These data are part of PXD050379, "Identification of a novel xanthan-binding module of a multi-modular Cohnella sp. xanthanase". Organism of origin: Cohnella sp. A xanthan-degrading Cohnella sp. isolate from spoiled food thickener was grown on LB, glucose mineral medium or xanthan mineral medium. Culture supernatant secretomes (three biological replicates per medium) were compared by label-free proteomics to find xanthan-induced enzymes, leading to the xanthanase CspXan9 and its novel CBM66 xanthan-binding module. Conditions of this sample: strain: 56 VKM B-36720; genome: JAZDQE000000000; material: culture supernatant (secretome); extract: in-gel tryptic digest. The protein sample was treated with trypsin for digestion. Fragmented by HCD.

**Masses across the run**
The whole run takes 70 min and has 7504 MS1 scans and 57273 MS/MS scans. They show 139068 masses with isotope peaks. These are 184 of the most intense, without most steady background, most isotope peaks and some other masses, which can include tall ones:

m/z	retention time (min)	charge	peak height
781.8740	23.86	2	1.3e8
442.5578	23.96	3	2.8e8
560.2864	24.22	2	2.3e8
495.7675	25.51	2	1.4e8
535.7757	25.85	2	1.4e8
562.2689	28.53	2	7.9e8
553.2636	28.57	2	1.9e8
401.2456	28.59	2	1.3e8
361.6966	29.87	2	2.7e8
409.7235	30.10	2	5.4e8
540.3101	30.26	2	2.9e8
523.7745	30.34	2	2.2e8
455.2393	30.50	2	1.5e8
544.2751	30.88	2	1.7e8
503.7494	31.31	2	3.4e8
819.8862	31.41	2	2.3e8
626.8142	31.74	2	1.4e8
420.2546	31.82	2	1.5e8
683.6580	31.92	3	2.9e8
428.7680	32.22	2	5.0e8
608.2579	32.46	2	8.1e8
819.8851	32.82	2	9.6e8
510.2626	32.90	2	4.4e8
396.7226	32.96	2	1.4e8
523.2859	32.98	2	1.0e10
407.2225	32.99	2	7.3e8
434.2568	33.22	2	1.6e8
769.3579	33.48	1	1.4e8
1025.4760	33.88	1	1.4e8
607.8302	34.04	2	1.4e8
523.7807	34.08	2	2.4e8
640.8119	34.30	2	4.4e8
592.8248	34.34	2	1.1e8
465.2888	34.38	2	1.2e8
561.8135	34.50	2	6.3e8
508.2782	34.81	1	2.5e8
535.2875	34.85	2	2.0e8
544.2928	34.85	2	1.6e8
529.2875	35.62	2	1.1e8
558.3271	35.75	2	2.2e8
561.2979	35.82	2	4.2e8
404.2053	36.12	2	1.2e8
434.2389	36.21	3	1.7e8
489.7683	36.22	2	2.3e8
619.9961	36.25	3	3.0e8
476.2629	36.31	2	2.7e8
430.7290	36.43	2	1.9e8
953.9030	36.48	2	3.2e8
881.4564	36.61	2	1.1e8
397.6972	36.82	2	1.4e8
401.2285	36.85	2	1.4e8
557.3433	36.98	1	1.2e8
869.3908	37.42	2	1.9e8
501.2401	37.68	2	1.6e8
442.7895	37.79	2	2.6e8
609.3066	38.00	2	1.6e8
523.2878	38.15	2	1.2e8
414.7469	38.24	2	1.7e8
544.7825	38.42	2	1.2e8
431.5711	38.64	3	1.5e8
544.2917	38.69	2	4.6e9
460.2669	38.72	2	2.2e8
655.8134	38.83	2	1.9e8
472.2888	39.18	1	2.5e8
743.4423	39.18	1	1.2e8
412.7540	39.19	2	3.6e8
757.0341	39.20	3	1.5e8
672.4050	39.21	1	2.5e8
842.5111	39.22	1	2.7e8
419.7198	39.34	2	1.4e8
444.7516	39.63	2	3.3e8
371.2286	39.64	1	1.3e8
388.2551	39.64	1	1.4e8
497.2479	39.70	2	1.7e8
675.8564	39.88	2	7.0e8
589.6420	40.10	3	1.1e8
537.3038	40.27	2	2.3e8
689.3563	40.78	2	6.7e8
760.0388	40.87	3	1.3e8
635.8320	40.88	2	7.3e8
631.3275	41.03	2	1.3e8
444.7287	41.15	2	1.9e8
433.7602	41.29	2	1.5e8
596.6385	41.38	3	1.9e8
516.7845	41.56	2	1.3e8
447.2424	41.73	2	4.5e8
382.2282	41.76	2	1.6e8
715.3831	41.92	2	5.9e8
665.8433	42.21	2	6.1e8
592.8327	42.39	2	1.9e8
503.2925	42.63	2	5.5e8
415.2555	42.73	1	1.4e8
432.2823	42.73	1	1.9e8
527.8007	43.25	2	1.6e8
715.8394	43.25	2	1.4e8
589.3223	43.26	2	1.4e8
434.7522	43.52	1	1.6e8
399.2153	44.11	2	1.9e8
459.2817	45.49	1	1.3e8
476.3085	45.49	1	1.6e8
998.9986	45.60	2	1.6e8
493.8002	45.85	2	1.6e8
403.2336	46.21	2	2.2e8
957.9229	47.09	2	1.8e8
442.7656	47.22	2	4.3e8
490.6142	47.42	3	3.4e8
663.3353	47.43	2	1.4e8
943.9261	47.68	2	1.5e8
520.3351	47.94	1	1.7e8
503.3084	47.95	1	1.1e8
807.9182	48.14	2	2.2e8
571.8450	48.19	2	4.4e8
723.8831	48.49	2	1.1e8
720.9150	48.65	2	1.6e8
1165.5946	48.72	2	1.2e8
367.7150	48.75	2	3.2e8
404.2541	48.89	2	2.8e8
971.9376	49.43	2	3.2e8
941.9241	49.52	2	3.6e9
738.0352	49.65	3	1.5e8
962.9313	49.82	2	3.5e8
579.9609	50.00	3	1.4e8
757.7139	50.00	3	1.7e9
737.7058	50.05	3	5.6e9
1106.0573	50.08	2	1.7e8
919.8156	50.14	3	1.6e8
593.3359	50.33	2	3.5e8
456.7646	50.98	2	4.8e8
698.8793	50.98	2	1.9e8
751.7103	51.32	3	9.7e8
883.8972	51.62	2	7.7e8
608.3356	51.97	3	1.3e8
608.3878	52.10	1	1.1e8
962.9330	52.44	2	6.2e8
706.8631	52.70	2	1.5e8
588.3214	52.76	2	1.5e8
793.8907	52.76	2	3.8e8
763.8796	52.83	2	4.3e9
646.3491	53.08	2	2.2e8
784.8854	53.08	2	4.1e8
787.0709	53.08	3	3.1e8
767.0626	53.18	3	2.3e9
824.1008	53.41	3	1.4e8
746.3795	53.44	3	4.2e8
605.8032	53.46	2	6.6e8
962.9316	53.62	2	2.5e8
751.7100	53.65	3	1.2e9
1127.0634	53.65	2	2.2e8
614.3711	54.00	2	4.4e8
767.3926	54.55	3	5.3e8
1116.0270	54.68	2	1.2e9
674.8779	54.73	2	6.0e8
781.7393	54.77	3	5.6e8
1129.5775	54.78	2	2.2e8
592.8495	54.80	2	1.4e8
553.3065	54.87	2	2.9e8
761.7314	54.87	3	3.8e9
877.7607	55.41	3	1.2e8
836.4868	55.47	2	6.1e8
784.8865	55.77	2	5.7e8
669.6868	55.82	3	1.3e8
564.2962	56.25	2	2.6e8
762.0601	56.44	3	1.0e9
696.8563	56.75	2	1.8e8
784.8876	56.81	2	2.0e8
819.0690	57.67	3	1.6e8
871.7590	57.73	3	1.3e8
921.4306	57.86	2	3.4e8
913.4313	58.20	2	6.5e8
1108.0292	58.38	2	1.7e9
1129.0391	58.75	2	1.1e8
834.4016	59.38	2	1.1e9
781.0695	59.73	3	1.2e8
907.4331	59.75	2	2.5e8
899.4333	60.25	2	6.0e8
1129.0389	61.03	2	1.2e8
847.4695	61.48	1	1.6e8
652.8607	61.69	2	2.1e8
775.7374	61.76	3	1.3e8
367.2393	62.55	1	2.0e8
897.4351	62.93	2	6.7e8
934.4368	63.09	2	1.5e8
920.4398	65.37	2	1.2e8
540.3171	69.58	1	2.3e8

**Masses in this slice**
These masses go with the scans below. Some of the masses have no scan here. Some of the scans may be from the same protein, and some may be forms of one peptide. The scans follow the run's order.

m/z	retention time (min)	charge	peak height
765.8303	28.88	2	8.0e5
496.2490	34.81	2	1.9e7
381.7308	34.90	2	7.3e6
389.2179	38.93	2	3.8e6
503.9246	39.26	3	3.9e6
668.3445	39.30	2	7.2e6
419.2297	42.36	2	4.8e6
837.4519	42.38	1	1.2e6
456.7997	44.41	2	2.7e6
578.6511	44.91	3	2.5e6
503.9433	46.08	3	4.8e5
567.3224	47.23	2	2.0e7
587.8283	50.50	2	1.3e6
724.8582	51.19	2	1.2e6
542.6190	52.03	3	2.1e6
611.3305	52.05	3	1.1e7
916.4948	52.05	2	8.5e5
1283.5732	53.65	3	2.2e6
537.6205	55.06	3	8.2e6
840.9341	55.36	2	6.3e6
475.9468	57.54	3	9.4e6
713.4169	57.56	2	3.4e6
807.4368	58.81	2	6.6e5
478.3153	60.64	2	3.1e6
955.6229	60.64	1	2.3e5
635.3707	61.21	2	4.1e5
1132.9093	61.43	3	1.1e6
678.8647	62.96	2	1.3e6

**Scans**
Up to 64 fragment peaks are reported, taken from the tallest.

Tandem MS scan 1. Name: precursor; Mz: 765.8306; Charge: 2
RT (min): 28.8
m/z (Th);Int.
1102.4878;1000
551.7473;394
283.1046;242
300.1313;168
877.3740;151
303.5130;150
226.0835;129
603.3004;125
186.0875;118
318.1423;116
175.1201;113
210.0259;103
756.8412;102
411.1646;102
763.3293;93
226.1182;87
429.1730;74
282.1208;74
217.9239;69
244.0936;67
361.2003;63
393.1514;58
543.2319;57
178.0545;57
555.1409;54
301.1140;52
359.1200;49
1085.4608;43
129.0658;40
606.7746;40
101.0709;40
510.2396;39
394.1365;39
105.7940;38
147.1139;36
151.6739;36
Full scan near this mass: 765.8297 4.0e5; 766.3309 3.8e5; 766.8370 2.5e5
Top hit: ENGQPQNC(cam)GGQWR
Probability: 99%
Protein: Filaggrin-2 (FLG2, Q5D862, Homo sapiens), a common contaminant
Fragment matches:
immonium Q	101.0709
y1	175.1201
GQ internal	186.0875
b2-H2O	226.0835
QP internal	226.1182
b2	244.0936
b3-H2O	283.1046
NGQ internal	300.1313
b3	301.1140
y2	361.2003
b4-H2O	411.1646
b4	429.1730
y9-NH3 2+	543.2319
y9 2+	551.7473
y5	603.3004
y6	763.3293
y7	877.3740
y9-NH3	1085.4608
y9	1102.4878

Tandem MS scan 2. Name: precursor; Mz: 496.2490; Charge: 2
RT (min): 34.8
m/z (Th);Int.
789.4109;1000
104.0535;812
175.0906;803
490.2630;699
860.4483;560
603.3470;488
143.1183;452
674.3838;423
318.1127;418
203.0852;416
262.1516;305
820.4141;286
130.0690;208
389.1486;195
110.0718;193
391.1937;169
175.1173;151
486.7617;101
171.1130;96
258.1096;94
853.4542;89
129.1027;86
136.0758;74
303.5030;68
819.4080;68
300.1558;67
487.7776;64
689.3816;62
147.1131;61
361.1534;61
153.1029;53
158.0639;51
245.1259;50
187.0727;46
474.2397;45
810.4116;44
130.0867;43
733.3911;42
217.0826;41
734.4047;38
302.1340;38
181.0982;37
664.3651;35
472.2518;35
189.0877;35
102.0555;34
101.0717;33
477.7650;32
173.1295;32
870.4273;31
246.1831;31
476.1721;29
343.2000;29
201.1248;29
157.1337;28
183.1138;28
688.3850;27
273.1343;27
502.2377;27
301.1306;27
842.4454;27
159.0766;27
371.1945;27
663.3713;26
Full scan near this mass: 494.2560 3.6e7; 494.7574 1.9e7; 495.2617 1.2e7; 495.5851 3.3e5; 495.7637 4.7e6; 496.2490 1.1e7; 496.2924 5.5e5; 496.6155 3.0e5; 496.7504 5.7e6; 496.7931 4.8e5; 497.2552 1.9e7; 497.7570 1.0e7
Top hit: MADAIVESR
Probability: 99%
Protein: Small ribosomal subunit protein uS2 (rpsB, A0ABT6THJ5, Cohnella hashimotonis)
Fragment matches:
immonium E	102.0555
immonium M	104.0535
AD-CO internal	159.0766
a2	175.0906
y1	175.1173
AD internal	187.0727
ES-CO internal	189.0877
b2	203.0852
ES internal	217.0826
y2-NH3	245.1259
ADA internal	258.1096
y2	262.1516
DAI internal	300.1558
b3	318.1127
a4	361.1534
ADAI internal	371.1945
b4	389.1486
y3	391.1937
y4-H2O	472.2518
a5	474.2397
y4	490.2630
b5	502.2377
y5	603.3470
y6	674.3838
y7	789.4109
y8-H2O	842.4454
y8	860.4483

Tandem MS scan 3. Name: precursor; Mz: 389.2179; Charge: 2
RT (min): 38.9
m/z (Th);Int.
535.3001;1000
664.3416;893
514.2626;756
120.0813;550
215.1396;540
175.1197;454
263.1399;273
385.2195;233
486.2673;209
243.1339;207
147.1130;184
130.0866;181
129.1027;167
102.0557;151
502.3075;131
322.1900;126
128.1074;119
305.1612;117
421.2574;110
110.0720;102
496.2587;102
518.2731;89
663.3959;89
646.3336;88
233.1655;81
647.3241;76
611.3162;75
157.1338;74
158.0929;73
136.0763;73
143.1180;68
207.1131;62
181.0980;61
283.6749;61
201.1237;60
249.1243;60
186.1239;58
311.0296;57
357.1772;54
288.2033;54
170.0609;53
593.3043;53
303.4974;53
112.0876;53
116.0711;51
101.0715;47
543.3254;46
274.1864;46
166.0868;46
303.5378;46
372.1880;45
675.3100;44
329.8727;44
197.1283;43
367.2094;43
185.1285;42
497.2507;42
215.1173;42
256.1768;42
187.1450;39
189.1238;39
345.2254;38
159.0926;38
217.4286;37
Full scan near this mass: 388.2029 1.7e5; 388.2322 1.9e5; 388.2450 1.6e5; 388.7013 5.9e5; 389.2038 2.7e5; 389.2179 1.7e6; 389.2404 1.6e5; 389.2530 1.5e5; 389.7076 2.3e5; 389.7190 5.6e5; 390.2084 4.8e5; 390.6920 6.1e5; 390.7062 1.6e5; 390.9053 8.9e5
Top hit: IAGDVFR
Probability: 95%
Protein: Magnesium transport protein CorA (corA, A0ABT6TKL5, Cohnella hashimotonis)
Fragment matches:
immonium R-NH3	112.0876
immonium F	120.0813
a2	157.1338
y1-NH3	158.0929
y1	175.1197
b2	185.1285
y2-NH3	305.1612
y2	322.1900
b4	357.1772
y3	421.2574
y4-H2O	518.2731
y5	593.3043
y6-H2O	646.3336
y6	664.3416

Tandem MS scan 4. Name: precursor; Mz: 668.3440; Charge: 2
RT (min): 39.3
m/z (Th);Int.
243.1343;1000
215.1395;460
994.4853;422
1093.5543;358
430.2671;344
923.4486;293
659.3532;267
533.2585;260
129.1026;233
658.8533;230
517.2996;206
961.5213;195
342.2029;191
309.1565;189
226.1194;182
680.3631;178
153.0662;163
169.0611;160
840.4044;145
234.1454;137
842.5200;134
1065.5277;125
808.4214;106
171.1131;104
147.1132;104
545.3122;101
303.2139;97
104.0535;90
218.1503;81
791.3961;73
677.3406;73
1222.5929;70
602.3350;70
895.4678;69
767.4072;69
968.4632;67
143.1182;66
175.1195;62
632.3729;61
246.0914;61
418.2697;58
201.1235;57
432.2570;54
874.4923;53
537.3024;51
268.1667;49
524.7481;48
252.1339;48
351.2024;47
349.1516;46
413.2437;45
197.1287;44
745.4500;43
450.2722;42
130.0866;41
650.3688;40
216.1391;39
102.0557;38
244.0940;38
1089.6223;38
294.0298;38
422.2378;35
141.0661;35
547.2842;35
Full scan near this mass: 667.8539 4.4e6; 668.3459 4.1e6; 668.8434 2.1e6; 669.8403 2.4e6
Top hit: IEVADQYSPVSK
Probability: 99%
Protein: Stalk domain-containing protein (KB449_04180, A0ABT6TE67, Cohnella hashimotonis)
Fragment matches:
immonium E	102.0557
y1-H2O	129.1026
y1-NH3	130.0866
VA-CO internal	143.1182
y1	147.1132
VA internal	171.1131
PV internal	197.1287
a2	215.1395
y2	234.1454
b2	243.1343
DQ internal	244.0940
b3	342.2029
b4	413.2437
y4	430.2671
y5	517.2996
y10 2+	547.2842
y6	680.3631
y7-NH3	791.3961
y7	808.4214
y8	923.4486
y9	994.4853
y10	1093.5543
y11	1222.5929

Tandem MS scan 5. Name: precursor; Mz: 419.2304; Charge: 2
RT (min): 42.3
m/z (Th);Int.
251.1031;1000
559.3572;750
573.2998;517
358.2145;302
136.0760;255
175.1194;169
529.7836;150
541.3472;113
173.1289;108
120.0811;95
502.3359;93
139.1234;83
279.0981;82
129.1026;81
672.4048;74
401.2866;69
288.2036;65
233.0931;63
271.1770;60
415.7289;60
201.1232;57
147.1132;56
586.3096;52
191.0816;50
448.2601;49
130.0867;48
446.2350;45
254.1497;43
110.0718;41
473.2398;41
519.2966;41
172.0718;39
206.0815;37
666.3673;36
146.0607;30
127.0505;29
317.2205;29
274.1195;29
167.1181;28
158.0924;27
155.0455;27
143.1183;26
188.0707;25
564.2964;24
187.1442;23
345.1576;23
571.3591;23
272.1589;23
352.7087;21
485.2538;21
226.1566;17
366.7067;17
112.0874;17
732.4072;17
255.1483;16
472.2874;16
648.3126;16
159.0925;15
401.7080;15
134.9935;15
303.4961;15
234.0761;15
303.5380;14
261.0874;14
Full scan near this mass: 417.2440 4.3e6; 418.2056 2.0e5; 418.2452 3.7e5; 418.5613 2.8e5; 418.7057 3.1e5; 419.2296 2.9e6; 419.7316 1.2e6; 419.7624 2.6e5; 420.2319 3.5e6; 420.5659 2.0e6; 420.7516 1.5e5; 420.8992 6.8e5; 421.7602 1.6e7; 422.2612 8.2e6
Top hit: DYGTILR
Probability: 98%
Protein: Carbohydrate ABC transporter permease (KB449_19575, A0ABT6TLJ1, Cohnella hashimotonis)
Fragment matches:
immonium R-NH3	112.0874
immonium Y	136.0760
y1-NH3	158.0924
y1	175.1194
a2	251.1031
GTI-H2O internal	254.1497
b2-H2O	261.0874
y2-NH3	271.1770
GTI internal	272.1589
b2	279.0981
y2	288.2036
y6-H2O 2+	352.7087
y3	401.2866
y4	502.3359
y5-H2O	541.3472
y5	559.3572

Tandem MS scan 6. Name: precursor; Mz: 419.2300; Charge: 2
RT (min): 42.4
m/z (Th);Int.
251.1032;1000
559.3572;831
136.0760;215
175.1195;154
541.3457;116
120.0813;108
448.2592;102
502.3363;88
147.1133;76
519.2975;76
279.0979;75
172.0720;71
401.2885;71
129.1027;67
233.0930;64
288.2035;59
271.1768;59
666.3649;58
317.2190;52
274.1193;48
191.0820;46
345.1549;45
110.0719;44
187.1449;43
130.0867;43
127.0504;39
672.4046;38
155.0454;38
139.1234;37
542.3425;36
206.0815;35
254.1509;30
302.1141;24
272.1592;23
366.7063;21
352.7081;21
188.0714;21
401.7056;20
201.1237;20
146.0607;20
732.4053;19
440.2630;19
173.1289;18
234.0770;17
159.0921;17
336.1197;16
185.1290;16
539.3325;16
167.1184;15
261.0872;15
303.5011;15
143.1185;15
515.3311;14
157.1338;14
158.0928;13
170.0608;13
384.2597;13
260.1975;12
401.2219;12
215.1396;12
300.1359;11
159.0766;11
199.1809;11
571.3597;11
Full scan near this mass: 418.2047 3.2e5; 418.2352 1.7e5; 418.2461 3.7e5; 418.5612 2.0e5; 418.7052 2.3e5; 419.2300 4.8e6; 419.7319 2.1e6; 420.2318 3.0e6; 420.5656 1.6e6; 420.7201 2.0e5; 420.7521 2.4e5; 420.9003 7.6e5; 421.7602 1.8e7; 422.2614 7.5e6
The same precursor as scan 5 and at about the same time. Shared peaks include that scan's b2, y1, y2, y3, y4 and y5.
Top hit: DYGTILR
Probability: 99%
Protein: Carbohydrate ABC transporter permease (KB449_19575, A0ABT6TLJ1, Cohnella hashimotonis)
Fragment matches:
immonium Y	136.0760
y1-NH3	158.0928
GT internal	159.0766
y1	175.1195
TI-CO internal	187.1449
TI internal	215.1396
a2	251.1032
GTI-H2O internal	254.1509
b2-H2O	261.0872
y2-NH3	271.1768
GTI internal	272.1592
b2	279.0979
y2	288.2035
b3	336.1197
y6-H2O 2+	352.7081
y3-NH3	384.2597
y3	401.2885
y4	502.3363
y5-H2O	541.3457
y5	559.3572

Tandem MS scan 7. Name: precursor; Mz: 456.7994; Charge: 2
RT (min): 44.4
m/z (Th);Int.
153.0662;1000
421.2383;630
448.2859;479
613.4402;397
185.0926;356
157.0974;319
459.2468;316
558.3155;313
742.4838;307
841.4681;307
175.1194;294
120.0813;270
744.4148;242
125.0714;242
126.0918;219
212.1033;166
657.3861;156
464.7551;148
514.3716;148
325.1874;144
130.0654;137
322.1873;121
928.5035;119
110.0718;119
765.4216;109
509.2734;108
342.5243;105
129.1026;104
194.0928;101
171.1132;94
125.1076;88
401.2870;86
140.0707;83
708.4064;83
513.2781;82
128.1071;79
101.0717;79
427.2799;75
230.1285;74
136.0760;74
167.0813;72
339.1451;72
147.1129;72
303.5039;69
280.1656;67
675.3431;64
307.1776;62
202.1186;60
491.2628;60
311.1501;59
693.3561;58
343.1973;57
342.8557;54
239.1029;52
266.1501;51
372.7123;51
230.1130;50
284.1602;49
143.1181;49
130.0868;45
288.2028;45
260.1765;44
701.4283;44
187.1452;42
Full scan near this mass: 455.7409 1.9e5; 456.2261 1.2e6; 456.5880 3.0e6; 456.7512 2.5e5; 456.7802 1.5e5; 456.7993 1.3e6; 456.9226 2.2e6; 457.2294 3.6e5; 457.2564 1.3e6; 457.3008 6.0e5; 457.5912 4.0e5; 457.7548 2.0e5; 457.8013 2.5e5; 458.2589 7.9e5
Top hit: (ac)-KEVIILR
Probability: 90%
Protein: Small ribosomal subunit protein uS2 (rpsB, A0ABT6THJ5, Cohnella hashimotonis)
Fragment matches:
a1	143.1181
b1	171.1132
y1	175.1194
y2	288.2028
y3	401.2870
parent-NH3 2+	448.2859
y4	514.3716
y5	613.4402
y6	742.4838

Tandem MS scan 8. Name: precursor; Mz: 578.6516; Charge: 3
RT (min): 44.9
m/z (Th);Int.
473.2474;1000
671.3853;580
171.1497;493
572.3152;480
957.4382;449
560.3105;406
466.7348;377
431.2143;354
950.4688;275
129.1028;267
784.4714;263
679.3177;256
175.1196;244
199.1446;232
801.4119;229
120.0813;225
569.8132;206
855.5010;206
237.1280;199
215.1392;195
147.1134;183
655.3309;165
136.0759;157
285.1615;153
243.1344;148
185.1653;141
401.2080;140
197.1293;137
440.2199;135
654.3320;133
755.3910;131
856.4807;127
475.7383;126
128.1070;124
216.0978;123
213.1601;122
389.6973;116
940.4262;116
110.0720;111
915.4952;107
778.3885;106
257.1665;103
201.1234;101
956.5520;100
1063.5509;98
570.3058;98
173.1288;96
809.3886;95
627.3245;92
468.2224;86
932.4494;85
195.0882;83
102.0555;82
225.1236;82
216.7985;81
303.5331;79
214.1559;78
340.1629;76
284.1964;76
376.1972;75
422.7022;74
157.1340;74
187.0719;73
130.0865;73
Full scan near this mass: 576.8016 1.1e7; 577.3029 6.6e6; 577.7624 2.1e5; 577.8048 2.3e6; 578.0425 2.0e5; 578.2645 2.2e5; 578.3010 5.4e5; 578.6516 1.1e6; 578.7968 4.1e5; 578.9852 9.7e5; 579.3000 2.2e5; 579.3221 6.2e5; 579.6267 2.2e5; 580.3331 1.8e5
Top hit: GHSVSPNVTAIVVPGSGR
Probability: 99%
Protein: 3-isopropylmalate dehydratase large subunit (leuC, A0ABT6TGW5, Cohnella hashimotonis)
Fragment matches:
immonium H	110.0720
VV-CO internal	171.1497
VT-CO internal	173.1288
y1	175.1196
IV-CO internal	185.1653
b2	195.0882
VP internal	197.1293
VV internal	199.1446
VT internal	201.1234
IV internal	213.1601
y5 2+	237.1280
AIV internal	284.1964
b7 2+	340.1629
y4	376.1972
b8 2+	389.6973
b9-H2O 2+	431.2143
b9 2+	440.2199
b10-H2O 2+	466.7348
b5	468.2224
y5	473.2474
b10 2+	475.7383
y6	572.3152
y7	671.3853
b7	679.3177
b8	778.3885
y8	784.4714
y9	855.5010
b10-H2O	932.4494
b10	950.4688
y10	956.5520
b11	1063.5509

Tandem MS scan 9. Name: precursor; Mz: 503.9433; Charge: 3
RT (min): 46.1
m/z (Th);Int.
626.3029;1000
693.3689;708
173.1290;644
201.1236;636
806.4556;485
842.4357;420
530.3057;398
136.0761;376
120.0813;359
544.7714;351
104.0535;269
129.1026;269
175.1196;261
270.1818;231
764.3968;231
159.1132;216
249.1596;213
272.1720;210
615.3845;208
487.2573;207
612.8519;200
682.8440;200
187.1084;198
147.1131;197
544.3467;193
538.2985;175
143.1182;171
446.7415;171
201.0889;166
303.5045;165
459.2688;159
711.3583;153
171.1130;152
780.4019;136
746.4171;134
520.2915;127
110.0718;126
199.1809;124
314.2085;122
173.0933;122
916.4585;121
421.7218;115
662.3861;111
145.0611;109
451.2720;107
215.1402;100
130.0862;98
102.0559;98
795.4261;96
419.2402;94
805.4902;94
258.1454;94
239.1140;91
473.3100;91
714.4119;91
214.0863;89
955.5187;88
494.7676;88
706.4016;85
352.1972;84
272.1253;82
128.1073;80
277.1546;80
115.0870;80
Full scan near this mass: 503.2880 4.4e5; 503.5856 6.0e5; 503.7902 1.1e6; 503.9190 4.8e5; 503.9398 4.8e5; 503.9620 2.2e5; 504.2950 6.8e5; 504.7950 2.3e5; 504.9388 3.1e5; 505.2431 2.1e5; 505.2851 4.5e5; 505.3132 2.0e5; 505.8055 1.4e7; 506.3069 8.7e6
Top hit: THLVSPEMAAAAAIK
Probability: 99%
Protein: 3-isopropylmalate dehydratase large subunit (leuC, A0ABT6TGW5, Cohnella hashimotonis)
Fragment matches:
immonium E	102.0559
immonium M	104.0535
immonium H	110.0718
y1-H2O	129.1026
y1-NH3	130.0862
y1	147.1131
b2	239.1140
y3-NH3	314.2085
b3	352.1972
b4	451.2720
y5	473.3100
b5-H2O	520.2915
b5	538.2985
y6	544.3467
y7	615.3845
y8	746.4171
b7	764.3968

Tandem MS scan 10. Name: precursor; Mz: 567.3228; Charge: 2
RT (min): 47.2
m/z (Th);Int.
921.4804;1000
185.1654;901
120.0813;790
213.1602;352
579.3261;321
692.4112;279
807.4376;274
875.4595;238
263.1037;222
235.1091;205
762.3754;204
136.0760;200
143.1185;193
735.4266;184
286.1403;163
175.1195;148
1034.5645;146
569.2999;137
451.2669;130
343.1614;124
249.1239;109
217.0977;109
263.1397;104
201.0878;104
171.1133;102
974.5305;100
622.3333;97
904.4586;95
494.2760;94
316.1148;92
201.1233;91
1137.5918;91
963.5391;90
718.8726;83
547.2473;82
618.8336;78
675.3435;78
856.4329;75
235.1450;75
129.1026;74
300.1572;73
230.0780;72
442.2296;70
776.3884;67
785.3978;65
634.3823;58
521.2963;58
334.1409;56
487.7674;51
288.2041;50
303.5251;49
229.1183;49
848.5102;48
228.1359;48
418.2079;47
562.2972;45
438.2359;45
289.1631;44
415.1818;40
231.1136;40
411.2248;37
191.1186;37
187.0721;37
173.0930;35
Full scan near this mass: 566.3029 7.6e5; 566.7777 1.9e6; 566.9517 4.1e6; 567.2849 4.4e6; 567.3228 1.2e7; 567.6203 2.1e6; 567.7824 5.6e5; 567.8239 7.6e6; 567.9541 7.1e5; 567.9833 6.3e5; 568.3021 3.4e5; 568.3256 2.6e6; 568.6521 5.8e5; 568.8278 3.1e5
Top hit: VLNDIQYLR
Probability: 99%
Protein: Carbohydrate ABC transporter permease (KB449_19575, A0ABT6TLJ1, Cohnella hashimotonis)
Fragment matches:
immonium Y	136.0760
y1	175.1195
a2	185.1654
DI-CO internal	201.1233
b2	213.1602
LN internal	228.1359
DI internal	229.1183
ND internal	230.0780
y2	288.2041
LND internal	343.1614
b4	442.2296
y3	451.2669
y4-NH3	562.2972
y4	579.3261
y5	692.4112
y6	807.4376
y7-NH3	904.4586
y7	921.4804
y8	1034.5645

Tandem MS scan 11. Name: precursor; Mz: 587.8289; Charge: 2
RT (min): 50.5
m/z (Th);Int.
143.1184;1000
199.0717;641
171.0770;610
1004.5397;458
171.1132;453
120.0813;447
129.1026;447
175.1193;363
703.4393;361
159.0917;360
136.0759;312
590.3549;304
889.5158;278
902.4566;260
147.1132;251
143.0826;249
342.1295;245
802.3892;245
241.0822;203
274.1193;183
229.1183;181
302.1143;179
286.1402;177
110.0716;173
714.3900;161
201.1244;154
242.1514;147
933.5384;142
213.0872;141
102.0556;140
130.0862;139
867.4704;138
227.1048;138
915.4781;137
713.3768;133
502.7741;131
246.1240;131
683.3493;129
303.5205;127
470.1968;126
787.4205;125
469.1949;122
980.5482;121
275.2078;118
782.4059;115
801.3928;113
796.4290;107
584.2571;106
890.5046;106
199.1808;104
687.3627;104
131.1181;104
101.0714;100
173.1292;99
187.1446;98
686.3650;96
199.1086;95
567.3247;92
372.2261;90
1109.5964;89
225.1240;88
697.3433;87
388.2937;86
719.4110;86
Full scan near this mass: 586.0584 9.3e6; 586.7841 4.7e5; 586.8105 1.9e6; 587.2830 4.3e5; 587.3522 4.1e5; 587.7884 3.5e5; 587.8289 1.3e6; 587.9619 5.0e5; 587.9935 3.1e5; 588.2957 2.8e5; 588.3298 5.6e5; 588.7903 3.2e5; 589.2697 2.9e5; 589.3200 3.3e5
Top hit: unidentified

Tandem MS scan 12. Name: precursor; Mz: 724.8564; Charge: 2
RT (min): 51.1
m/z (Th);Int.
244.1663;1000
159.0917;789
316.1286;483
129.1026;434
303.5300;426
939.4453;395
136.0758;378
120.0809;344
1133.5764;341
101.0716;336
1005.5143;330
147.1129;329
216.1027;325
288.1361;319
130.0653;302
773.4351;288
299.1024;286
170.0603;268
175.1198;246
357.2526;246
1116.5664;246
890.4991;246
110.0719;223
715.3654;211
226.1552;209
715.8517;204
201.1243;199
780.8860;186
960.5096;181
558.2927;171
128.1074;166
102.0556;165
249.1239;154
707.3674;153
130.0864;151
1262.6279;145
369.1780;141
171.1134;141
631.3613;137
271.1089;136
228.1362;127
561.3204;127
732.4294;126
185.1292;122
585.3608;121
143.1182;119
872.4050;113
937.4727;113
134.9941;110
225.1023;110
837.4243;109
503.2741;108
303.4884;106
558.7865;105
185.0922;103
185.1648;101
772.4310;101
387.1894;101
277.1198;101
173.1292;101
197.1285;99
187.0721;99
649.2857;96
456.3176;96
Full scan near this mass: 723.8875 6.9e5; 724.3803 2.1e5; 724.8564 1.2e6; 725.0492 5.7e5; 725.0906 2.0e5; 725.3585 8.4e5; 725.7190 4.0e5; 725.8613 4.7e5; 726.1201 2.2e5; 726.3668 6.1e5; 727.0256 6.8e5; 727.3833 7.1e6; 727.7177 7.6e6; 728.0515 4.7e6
Top hit: WEQDGTFEVLPK
Probability: 99%
Protein: Small ribosomal subunit protein uS2 (rpsB, A0ABT6THJ5, Cohnella hashimotonis)
Fragment matches:
immonium Q	101.0716
immonium E	102.0556
immonium F	120.0809
y1-H2O	129.1026
y1-NH3	130.0864
y1	147.1129
immonium W	159.0917
y2-H2O	226.1552
y2	244.1663
TF internal	249.1239
FE internal	277.1198
a2	288.1361
b2	316.1286
y3	357.2526
y4	456.3176
y10-H2O 2+	558.2927
y10-NH3 2+	558.7865
y5	585.3608
parent-H2O 2+	715.8517
y6	732.4294
y8	890.4991
y9	1005.5143
y10-NH3	1116.5664
y10	1133.5764
y11	1262.6279

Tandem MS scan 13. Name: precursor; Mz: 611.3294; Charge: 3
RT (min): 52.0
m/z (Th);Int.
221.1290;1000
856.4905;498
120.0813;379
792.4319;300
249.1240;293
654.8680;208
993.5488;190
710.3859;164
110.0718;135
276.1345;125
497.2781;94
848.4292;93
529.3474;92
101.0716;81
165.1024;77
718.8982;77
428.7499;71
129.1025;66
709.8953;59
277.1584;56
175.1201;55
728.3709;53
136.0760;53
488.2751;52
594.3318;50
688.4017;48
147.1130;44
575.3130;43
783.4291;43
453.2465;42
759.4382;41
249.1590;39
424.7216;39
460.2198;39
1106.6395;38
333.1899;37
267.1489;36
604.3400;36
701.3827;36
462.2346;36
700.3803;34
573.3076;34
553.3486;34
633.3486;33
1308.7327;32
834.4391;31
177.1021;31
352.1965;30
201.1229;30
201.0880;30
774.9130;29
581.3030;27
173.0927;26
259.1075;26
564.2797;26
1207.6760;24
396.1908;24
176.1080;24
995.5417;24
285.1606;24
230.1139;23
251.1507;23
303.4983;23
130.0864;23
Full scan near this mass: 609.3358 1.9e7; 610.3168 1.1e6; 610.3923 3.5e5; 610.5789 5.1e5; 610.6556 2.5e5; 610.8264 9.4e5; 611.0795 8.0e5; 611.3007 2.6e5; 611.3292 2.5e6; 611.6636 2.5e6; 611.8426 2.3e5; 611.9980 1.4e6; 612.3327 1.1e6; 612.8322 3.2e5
Top hit: TFFQTTIHPALIESAR
Probability: 99%
Protein: Carbohydrate ABC transporter permease (KB449_19575, A0ABT6TLJ1, Cohnella hashimotonis)
Fragment matches:
immonium Q	101.0716
immonium H	110.0718
immonium F	120.0813
y1	175.1201
a2	221.1290
QT internal	230.1139
b2	249.1240
IH internal	251.1507
FQ internal	276.1345
y3	333.1899
TIH internal	352.1965
b3	396.1908
y8 2+	428.7499
TTIH internal	453.2465
y4	462.2346
y9-H2O 2+	488.2751
y9 2+	497.2781
b10-NH3 2+	564.2797
y5	575.3130
y11 2+	604.3400
y12 2+	654.8680
y6	688.4017
y13-H2O 2+	709.8953
y13-NH3 2+	710.3859
y13 2+	718.8982
y7	759.4382
y14-H2O 2+	783.4291
y14 2+	792.4319
y8	856.4905
y9	993.5488
y10	1106.6395
y11	1207.6760
y12	1308.7327

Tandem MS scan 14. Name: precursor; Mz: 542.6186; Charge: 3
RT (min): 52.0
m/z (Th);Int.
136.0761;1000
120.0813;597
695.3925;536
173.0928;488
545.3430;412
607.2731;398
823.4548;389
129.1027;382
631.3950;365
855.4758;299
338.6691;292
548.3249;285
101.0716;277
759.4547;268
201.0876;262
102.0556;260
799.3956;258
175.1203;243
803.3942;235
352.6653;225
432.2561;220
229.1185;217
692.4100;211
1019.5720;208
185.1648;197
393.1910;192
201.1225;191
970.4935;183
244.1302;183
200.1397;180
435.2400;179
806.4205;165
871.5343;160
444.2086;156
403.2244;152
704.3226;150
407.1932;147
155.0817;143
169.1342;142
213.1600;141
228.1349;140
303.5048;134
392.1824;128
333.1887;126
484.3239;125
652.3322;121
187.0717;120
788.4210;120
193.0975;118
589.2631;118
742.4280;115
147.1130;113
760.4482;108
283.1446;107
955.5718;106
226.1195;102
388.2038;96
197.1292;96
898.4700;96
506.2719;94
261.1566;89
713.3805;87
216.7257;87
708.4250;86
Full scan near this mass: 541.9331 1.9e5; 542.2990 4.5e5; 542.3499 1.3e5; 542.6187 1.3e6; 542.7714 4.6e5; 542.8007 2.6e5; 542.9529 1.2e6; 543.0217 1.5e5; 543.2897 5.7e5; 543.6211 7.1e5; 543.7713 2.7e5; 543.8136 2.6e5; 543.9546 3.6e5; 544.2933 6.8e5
Top hit: AEDKYPVQFLM(ox)IR
Probability: 99%
Protein: Carbohydrate ABC transporter permease (KB449_19575, A0ABT6TLJ1, Cohnella hashimotonis)
Fragment matches:
immonium Q	101.0716
immonium E	102.0556
immonium F	120.0813
immonium Y	136.0761
PV-CO internal	169.1342
a2	173.0928
y1	175.1203
PV internal	197.1292
VQ-CO internal	200.1397
b2	201.0876
VQ internal	228.1349
DK internal	244.1302
b6 2+	352.6653
b7-H2O 2+	393.1910
DKY internal	407.1932
y3	435.2400
b4	444.2086
y4-CH4SO	484.3239
y4	548.3249
b5-H2O	589.2631
b5	607.2731
y5-CH4SO	631.3950
y5	695.3925
b6	704.3226
y11 2+	713.3805
y6-CH4SO	759.4547
b7	803.3942
y6-NH3	806.4205
y6	823.4548
y8-CH4SO	955.5718
y8	1019.5720

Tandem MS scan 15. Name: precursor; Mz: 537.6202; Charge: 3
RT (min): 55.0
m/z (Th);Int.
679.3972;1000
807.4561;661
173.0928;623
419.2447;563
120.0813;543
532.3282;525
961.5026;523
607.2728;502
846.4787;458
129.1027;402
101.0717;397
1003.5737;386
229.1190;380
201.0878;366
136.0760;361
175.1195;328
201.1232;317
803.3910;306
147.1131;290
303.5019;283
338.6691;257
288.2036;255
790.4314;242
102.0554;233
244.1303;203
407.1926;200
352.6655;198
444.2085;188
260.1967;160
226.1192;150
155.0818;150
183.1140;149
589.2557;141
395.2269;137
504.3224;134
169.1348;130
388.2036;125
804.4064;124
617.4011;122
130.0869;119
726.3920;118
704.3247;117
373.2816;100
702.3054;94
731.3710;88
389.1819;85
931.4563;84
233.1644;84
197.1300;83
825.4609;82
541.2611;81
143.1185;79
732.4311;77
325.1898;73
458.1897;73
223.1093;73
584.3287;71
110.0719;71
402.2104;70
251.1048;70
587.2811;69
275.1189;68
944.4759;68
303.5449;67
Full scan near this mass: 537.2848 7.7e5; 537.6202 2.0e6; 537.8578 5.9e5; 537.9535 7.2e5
Top hit: AEDKYPVQFLMIR with an M+1 precursor
Probability: 99%
Protein: Carbohydrate ABC transporter permease (KB449_19575, A0ABT6TLJ1, Cohnella hashimotonis)
Fragment matches:
immonium Q	101.0717
immonium E	102.0554
immonium F	120.0813
immonium Y	136.0760
PV-CO internal	169.1348
a2	173.0928
y1	175.1195
PV internal	197.1300
b2	201.0878
DK internal	244.1303
y2	288.2036
PVQ internal	325.1898
b6 2+	352.6655
DKY internal	407.1926
y3	419.2447
b4	444.2085
y4	532.3282
b5-H2O	589.2557
b5	607.2728
y5	679.3972
b6	704.3247
y6-NH3	790.4314
b7	803.3910
y6	807.4561
b8	931.4563
y8	1003.5737

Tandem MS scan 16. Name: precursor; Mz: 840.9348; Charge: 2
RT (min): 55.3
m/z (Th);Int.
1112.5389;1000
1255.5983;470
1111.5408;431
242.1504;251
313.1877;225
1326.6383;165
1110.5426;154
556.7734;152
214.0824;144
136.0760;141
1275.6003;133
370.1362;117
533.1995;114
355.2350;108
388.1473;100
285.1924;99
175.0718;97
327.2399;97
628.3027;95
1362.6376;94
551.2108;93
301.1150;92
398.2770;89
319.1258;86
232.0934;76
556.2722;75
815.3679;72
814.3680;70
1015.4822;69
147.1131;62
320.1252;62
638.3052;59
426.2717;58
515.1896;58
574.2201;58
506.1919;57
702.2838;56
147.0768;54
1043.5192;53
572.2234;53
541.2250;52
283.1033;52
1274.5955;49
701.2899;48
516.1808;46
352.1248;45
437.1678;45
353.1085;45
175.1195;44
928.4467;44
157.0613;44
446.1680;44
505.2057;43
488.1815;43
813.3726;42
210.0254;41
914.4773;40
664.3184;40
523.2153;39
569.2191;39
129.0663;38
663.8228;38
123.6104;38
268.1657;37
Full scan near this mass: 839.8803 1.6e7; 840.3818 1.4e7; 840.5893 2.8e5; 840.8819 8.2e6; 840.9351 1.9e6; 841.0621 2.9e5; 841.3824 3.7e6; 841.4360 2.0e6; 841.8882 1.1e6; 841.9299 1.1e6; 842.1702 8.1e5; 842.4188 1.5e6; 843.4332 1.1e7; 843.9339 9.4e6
Top hit: AGLIAPDETTFNYLR
Probability: 99%
Protein: 3-isopropylmalate dehydratase large subunit (leuC, A0ABT6TGW5, Cohnella hashimotonis)
Fragment matches:
b2	129.0663
immonium Y	136.0760
y1	175.1195
b3	242.1504
a4	327.2399
b4	355.2350
a5	398.2770
b5	426.2717
y10 2+	628.3027
y11 2+	663.8228
y11 2+ isotope	664.3184
y7	914.4773
y8	1043.5192
y10	1255.5983
y11	1326.6383

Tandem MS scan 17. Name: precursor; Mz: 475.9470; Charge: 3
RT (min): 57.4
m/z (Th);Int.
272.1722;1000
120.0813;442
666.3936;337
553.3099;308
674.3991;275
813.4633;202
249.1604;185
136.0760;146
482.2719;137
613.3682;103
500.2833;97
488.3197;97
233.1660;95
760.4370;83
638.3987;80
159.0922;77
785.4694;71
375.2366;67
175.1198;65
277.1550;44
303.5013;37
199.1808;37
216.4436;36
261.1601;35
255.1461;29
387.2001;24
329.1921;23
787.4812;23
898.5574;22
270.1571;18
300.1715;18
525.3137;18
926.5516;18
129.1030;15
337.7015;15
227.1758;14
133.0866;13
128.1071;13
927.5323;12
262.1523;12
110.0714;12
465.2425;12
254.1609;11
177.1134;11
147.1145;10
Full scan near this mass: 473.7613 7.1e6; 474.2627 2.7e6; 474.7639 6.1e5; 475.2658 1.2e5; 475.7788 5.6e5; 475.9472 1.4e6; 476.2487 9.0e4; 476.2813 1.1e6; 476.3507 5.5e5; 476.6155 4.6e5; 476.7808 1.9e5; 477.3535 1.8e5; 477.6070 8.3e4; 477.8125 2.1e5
Top hit: RLPDALFIIDPR
Probability: 99%
Protein: Small ribosomal subunit protein uS2 (rpsB, A0ABT6THJ5, Cohnella hashimotonis)
Fragment matches:
immonium F	120.0813
y1	175.1198
II-CO internal	199.1808
II internal	227.1758
LF-CO internal	233.1660
y2-H2O	254.1609
y2-NH3	255.1461
LF internal	261.1601
y2	272.1722
y3	387.2001
b4-NH3	465.2425
b4	482.2719
y4	500.2833
a5	525.3137
b5	553.3099
y5	613.3682
a6	638.3987
b6	666.3936
y6	760.4370
a7	785.4694
b7	813.4633
a8	898.5574
b8	926.5516
y8-NH3	927.5323

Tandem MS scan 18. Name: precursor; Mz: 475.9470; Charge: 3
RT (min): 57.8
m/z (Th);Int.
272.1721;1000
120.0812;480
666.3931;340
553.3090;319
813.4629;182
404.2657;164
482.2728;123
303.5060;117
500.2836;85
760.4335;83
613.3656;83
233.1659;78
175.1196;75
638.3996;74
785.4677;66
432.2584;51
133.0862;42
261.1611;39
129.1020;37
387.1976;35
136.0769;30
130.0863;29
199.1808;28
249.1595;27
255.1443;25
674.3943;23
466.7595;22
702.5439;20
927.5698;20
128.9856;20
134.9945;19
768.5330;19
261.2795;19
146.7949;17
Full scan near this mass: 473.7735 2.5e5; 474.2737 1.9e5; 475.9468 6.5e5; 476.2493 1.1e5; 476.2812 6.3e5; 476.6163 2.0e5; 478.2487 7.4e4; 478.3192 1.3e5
Same precursor as scan 17 and at about the same time. Recurring here: scan 17's b6, b7, y1, y2, y3, y4, y5 and y6.
Top hit: RLPDALFIIDPR
Probability: 99%
Protein: Small ribosomal subunit protein uS2 (rpsB, A0ABT6THJ5, Cohnella hashimotonis)
Fragment matches:
immonium F	120.0812
y1	175.1196
LF-CO internal	233.1659
y2-NH3	255.1443
LF internal	261.1611
y2	272.1721
y3	387.1976
b4	482.2728
y4	500.2836
b5	553.3090
y5	613.3656
a6	638.3996
b6	666.3931
y6	760.4335
a7	785.4677
b7	813.4629

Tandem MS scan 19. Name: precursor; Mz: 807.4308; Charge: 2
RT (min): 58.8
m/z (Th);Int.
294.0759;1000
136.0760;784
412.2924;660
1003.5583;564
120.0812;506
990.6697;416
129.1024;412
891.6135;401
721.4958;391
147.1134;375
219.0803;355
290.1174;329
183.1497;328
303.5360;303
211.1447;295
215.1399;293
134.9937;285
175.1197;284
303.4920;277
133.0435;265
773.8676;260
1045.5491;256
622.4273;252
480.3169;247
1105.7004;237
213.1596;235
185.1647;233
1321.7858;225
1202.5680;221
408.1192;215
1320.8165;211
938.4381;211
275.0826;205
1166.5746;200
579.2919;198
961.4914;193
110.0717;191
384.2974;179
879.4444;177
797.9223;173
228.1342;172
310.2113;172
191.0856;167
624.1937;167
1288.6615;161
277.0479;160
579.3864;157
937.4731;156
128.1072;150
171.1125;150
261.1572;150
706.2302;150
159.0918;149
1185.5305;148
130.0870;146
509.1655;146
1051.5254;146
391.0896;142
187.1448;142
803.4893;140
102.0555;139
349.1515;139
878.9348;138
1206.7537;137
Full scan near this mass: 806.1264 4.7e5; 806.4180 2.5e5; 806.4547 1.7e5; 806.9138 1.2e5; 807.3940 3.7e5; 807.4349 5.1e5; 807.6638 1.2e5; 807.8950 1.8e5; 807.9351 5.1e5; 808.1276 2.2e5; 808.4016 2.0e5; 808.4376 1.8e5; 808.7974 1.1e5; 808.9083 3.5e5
Top hit: KLGIPIVGIVDTNC(cam)D
Probability: 99%
Protein: Small ribosomal subunit protein uS2 (rpsB, A0ABT6THJ5, Cohnella hashimotonis)
Fragment matches:
immonium C(cam)	133.0435
y2	294.0759
PIV internal	310.2113
a4	384.2974
y3-NH3	391.0896
y3	408.1192
b4	412.2924
PIVGI internal	480.3169
y4	509.1655
PIVGIV internal	579.3864
b6	622.4273
y5	624.1937
y6-NH3	706.2302
b7	721.4958
b9	891.6135
b10	990.6697
b11	1105.7004
y11-NH3	1185.5305
y11	1202.5680
b12	1206.7537

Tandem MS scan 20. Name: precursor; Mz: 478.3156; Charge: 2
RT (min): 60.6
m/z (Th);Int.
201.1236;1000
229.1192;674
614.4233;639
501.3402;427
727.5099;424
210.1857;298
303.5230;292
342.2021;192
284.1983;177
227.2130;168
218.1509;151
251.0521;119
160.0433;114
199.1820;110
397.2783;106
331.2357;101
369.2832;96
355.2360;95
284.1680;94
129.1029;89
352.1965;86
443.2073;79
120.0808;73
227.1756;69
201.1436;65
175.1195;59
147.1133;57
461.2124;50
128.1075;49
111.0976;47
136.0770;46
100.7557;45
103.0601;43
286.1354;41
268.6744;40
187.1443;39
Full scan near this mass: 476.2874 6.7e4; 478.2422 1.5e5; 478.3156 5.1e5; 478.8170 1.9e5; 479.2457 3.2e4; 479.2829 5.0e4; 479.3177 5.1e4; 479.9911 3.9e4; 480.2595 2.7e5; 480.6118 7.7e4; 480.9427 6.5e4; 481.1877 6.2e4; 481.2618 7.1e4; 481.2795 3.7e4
Top hit: DLILGLIAK
Probability: 99%
Protein: 3-isopropylmalate dehydratase large subunit (leuC, A0ABT6TGW5, Cohnella hashimotonis)
Fragment matches:
y1-H2O	129.1029
y1	147.1133
LI-CO internal	199.1820
a2	201.1236
y2	218.1509
LI internal	227.1756
b2	229.1192
ILG internal	284.1983
y3	331.2357
b3	342.2021
GLIA internal	355.2360
y5	501.3402
y6	614.4233
y7	727.5099

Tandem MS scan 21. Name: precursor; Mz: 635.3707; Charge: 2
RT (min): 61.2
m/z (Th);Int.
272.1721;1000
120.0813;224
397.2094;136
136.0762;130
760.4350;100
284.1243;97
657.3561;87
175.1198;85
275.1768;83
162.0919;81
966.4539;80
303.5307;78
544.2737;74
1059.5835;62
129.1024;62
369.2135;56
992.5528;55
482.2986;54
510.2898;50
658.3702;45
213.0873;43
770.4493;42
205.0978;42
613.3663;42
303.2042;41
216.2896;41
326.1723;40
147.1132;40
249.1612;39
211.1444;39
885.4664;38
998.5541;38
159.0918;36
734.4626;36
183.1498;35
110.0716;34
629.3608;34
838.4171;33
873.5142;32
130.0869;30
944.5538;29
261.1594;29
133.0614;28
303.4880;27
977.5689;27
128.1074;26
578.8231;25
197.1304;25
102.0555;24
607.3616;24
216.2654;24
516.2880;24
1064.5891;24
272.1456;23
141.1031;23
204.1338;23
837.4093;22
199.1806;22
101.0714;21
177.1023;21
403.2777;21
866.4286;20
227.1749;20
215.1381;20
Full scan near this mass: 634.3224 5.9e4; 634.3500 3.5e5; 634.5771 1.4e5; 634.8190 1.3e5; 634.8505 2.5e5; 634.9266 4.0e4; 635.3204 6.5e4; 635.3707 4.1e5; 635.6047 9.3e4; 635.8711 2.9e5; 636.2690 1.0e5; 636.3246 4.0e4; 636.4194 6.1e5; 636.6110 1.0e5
Relative to scan 17, this peptide measures about 156.09 Da lighter. Shared peaks include scan 17's y1, y2, y5 and y6. Shifted by that mass: that scan's b4 to 326.1723 (b3 here), b5 to 397.2094 (b4 here), b6 to 510.2898 (b5 here), b7 to 657.3561 (b6 here), b8 to 770.4493 (b7 here).
Top hit: LPDALFIIDPR
Probability: 90%
Protein: Small ribosomal subunit protein uS2 (rpsB, A0ABT6THJ5, Cohnella hashimotonis)
Fragment matches:
immonium F	120.0813
y1	175.1198
a2	183.1498
II-CO internal	199.1806
b2	211.1444
PD internal	213.0873
II internal	227.1749
LF internal	261.1594
y2	272.1721
PDA internal	284.1243
b3	326.1723
a4	369.2135
b4	397.2094
a5	482.2986
b5	510.2898
PDALF internal	544.2737
y10 2+	578.8231
y5	613.3663
b6	657.3561
y6	760.4350
b7	770.4493
y7	873.5142
y8	944.5538
b9	998.5541
y9	1059.5835

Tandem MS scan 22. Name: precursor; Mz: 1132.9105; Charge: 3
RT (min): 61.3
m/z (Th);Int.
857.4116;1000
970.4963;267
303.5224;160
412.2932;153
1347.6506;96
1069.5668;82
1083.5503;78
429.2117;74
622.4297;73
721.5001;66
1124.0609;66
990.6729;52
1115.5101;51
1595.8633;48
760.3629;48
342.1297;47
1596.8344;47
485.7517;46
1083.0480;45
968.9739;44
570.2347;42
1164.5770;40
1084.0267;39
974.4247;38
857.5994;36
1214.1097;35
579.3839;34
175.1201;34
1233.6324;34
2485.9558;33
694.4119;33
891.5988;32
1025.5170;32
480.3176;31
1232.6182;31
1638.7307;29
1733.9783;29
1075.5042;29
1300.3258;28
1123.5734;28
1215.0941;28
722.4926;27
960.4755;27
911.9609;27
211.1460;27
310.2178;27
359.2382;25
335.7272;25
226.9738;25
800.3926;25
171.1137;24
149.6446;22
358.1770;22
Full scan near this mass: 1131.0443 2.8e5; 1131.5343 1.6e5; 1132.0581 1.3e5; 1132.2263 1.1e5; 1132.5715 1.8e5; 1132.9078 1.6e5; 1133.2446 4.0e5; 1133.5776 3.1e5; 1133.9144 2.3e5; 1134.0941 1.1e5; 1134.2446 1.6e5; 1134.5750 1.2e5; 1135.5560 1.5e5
Compared with scan 19, this peptide measures about 1782.86 Da heavier. The peaks in common include scan 19's b4, b6, b7, b9 and b10.
Top hit: KLGIPIVGIVDTNC(cam)DPDEIDYVIPGNDDAIR
Probability: 99%
Protein: Small ribosomal subunit protein uS2 (rpsB, A0ABT6THJ5, Cohnella hashimotonis)
Fragment matches:
LG internal	171.1137
y1	175.1201
IP internal	211.1460
PDE internal	342.1297
y3	359.2382
b4	412.2932
y8 2+	429.2117
PIVGI internal	480.3176
y9 2+	485.7517
PIVGIV internal	579.3839
b6	622.4297
b7	721.5001
y7	760.3629
y8	857.4116
b9	891.5988
b18-NH3 2+	960.4755
b18 2+	968.9739
y9	970.4963
b10	990.6729
b19 2+	1025.5170
y10	1069.5668
b20 2+	1083.0480
b20 2+ isotope	1083.5503
b21 2+	1164.5770
b22 2+	1214.1097
y11	1232.6182
y12	1347.6506
b15	1595.8633

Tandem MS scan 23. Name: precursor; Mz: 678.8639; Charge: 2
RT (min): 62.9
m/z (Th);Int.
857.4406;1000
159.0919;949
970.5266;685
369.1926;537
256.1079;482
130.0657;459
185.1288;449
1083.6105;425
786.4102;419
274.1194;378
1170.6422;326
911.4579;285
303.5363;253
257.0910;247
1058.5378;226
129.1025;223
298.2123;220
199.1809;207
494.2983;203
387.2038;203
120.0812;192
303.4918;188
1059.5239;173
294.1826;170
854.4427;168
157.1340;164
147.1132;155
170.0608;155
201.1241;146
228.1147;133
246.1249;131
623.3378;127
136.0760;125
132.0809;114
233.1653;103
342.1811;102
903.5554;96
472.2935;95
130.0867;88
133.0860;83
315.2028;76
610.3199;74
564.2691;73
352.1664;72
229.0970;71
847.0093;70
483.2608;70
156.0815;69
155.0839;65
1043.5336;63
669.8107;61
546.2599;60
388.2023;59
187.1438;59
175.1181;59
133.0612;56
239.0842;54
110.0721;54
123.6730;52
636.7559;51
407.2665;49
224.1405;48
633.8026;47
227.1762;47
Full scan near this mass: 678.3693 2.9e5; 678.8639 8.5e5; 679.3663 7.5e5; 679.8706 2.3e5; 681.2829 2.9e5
Top hit: WSLIAYESLFK
Probability: 99%
Protein: Carbohydrate ABC transporter permease (KB449_19575, A0ABT6TLJ1, Cohnella hashimotonis)
Fragment matches:
immonium F	120.0812
y1-H2O	129.1025
y1-NH3	130.0867
immonium Y	136.0760
y1	147.1132
IA-CO internal	157.1340
immonium W	159.0919
IA internal	185.1288
LI-CO internal	199.1809
SL internal	201.1241
LI internal	227.1762
a2	246.1249
b2-H2O	256.1079
b2	274.1194
y2	294.1826
LIA internal	298.2123
b3-H2O	369.1926
b3	387.2038
y3	407.2665
y4	494.2983
y5	623.3378
y6	786.4102
y7	857.4406
y8	970.5266
y9	1083.6105
y10	1170.6422

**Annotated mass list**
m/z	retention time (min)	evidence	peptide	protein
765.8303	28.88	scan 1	ENGQPQNC(cam)GGQWR	FLG2 of Homo sapiens, a contaminant
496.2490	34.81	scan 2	MADAIVESR	rpsB
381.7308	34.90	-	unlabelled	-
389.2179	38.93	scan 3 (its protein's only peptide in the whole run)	IAGDVFR	corA (rests on one peptide)
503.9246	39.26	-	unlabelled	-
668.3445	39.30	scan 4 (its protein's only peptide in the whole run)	IEVADQYSPVSK	Stalk domain-containing protein (A0ABT6TE67) (rests on one peptide)
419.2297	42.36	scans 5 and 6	DYGTILR	Carbohydrate ABC transporter permease (A0ABT6TLJ1)
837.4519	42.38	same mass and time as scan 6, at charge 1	DYGTILR	Carbohydrate ABC transporter permease (A0ABT6TLJ1)
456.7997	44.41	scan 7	(ac)-KEVIILR	rpsB
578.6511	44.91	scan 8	GHSVSPNVTAIVVPGSGR	leuC
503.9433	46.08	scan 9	THLVSPEMAAAAAIK	leuC
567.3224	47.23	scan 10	VLNDIQYLR	Carbohydrate ABC transporter permease (A0ABT6TLJ1)
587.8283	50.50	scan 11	unlabelled	-
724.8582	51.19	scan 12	WEQDGTFEVLPK	rpsB
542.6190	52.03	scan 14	AEDKYPVQFLM(ox)IR	Carbohydrate ABC transporter permease (A0ABT6TLJ1)
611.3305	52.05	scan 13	TFFQTTIHPALIESAR	Carbohydrate ABC transporter permease (A0ABT6TLJ1)
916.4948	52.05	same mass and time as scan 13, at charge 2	TFFQTTIHPALIESAR	Carbohydrate ABC transporter permease (A0ABT6TLJ1)
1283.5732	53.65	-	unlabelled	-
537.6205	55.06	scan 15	AEDKYPVQFLMIR with an M+1 precursor	Carbohydrate ABC transporter permease (A0ABT6TLJ1)
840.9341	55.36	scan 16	AGLIAPDETTFNYLR	leuC
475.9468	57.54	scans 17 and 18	RLPDALFIIDPR	rpsB
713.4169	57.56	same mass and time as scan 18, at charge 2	RLPDALFIIDPR	rpsB
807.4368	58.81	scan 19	KLGIPIVGIVDTNC(cam)D	rpsB
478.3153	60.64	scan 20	DLILGLIAK	leuC
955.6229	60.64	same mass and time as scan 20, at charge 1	DLILGLIAK	leuC
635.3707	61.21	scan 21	LPDALFIIDPR	rpsB
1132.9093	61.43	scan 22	KLGIPIVGIVDTNC(cam)DPDEIDYVIPGNDDAIR	rpsB
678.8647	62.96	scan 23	WSLIAYESLFK	Carbohydrate ABC transporter permease (A0ABT6TLJ1)

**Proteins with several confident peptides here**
- Scans 2, 7, 12, 17, 18, 19, 21 and 22: 7 peptides of Small ribosomal subunit protein uS2 (rpsB, A0ABT6THJ5, Cohnella hashimotonis). These scans cover residues 120-138, 156-167, 178-208 and 217-225 of its 232 residues.
- Scans 5, 6, 10, 13, 14, 15 and 23: 5 peptides of Carbohydrate ABC transporter permease (KB449_19575, A0ABT6TLJ1, Cohnella hashimotonis). These scans cover residues 61-78, 166-181 and 227-248 of its 303 residues.
- Scans 8, 9, 16 and 20: 4 peptides of 3-isopropylmalate dehydratase large subunit (leuC, A0ABT6TGW5, Cohnella hashimotonis). These scans cover residues 182-190, 230-244, 364-381 and 442-456 of its 473 residues.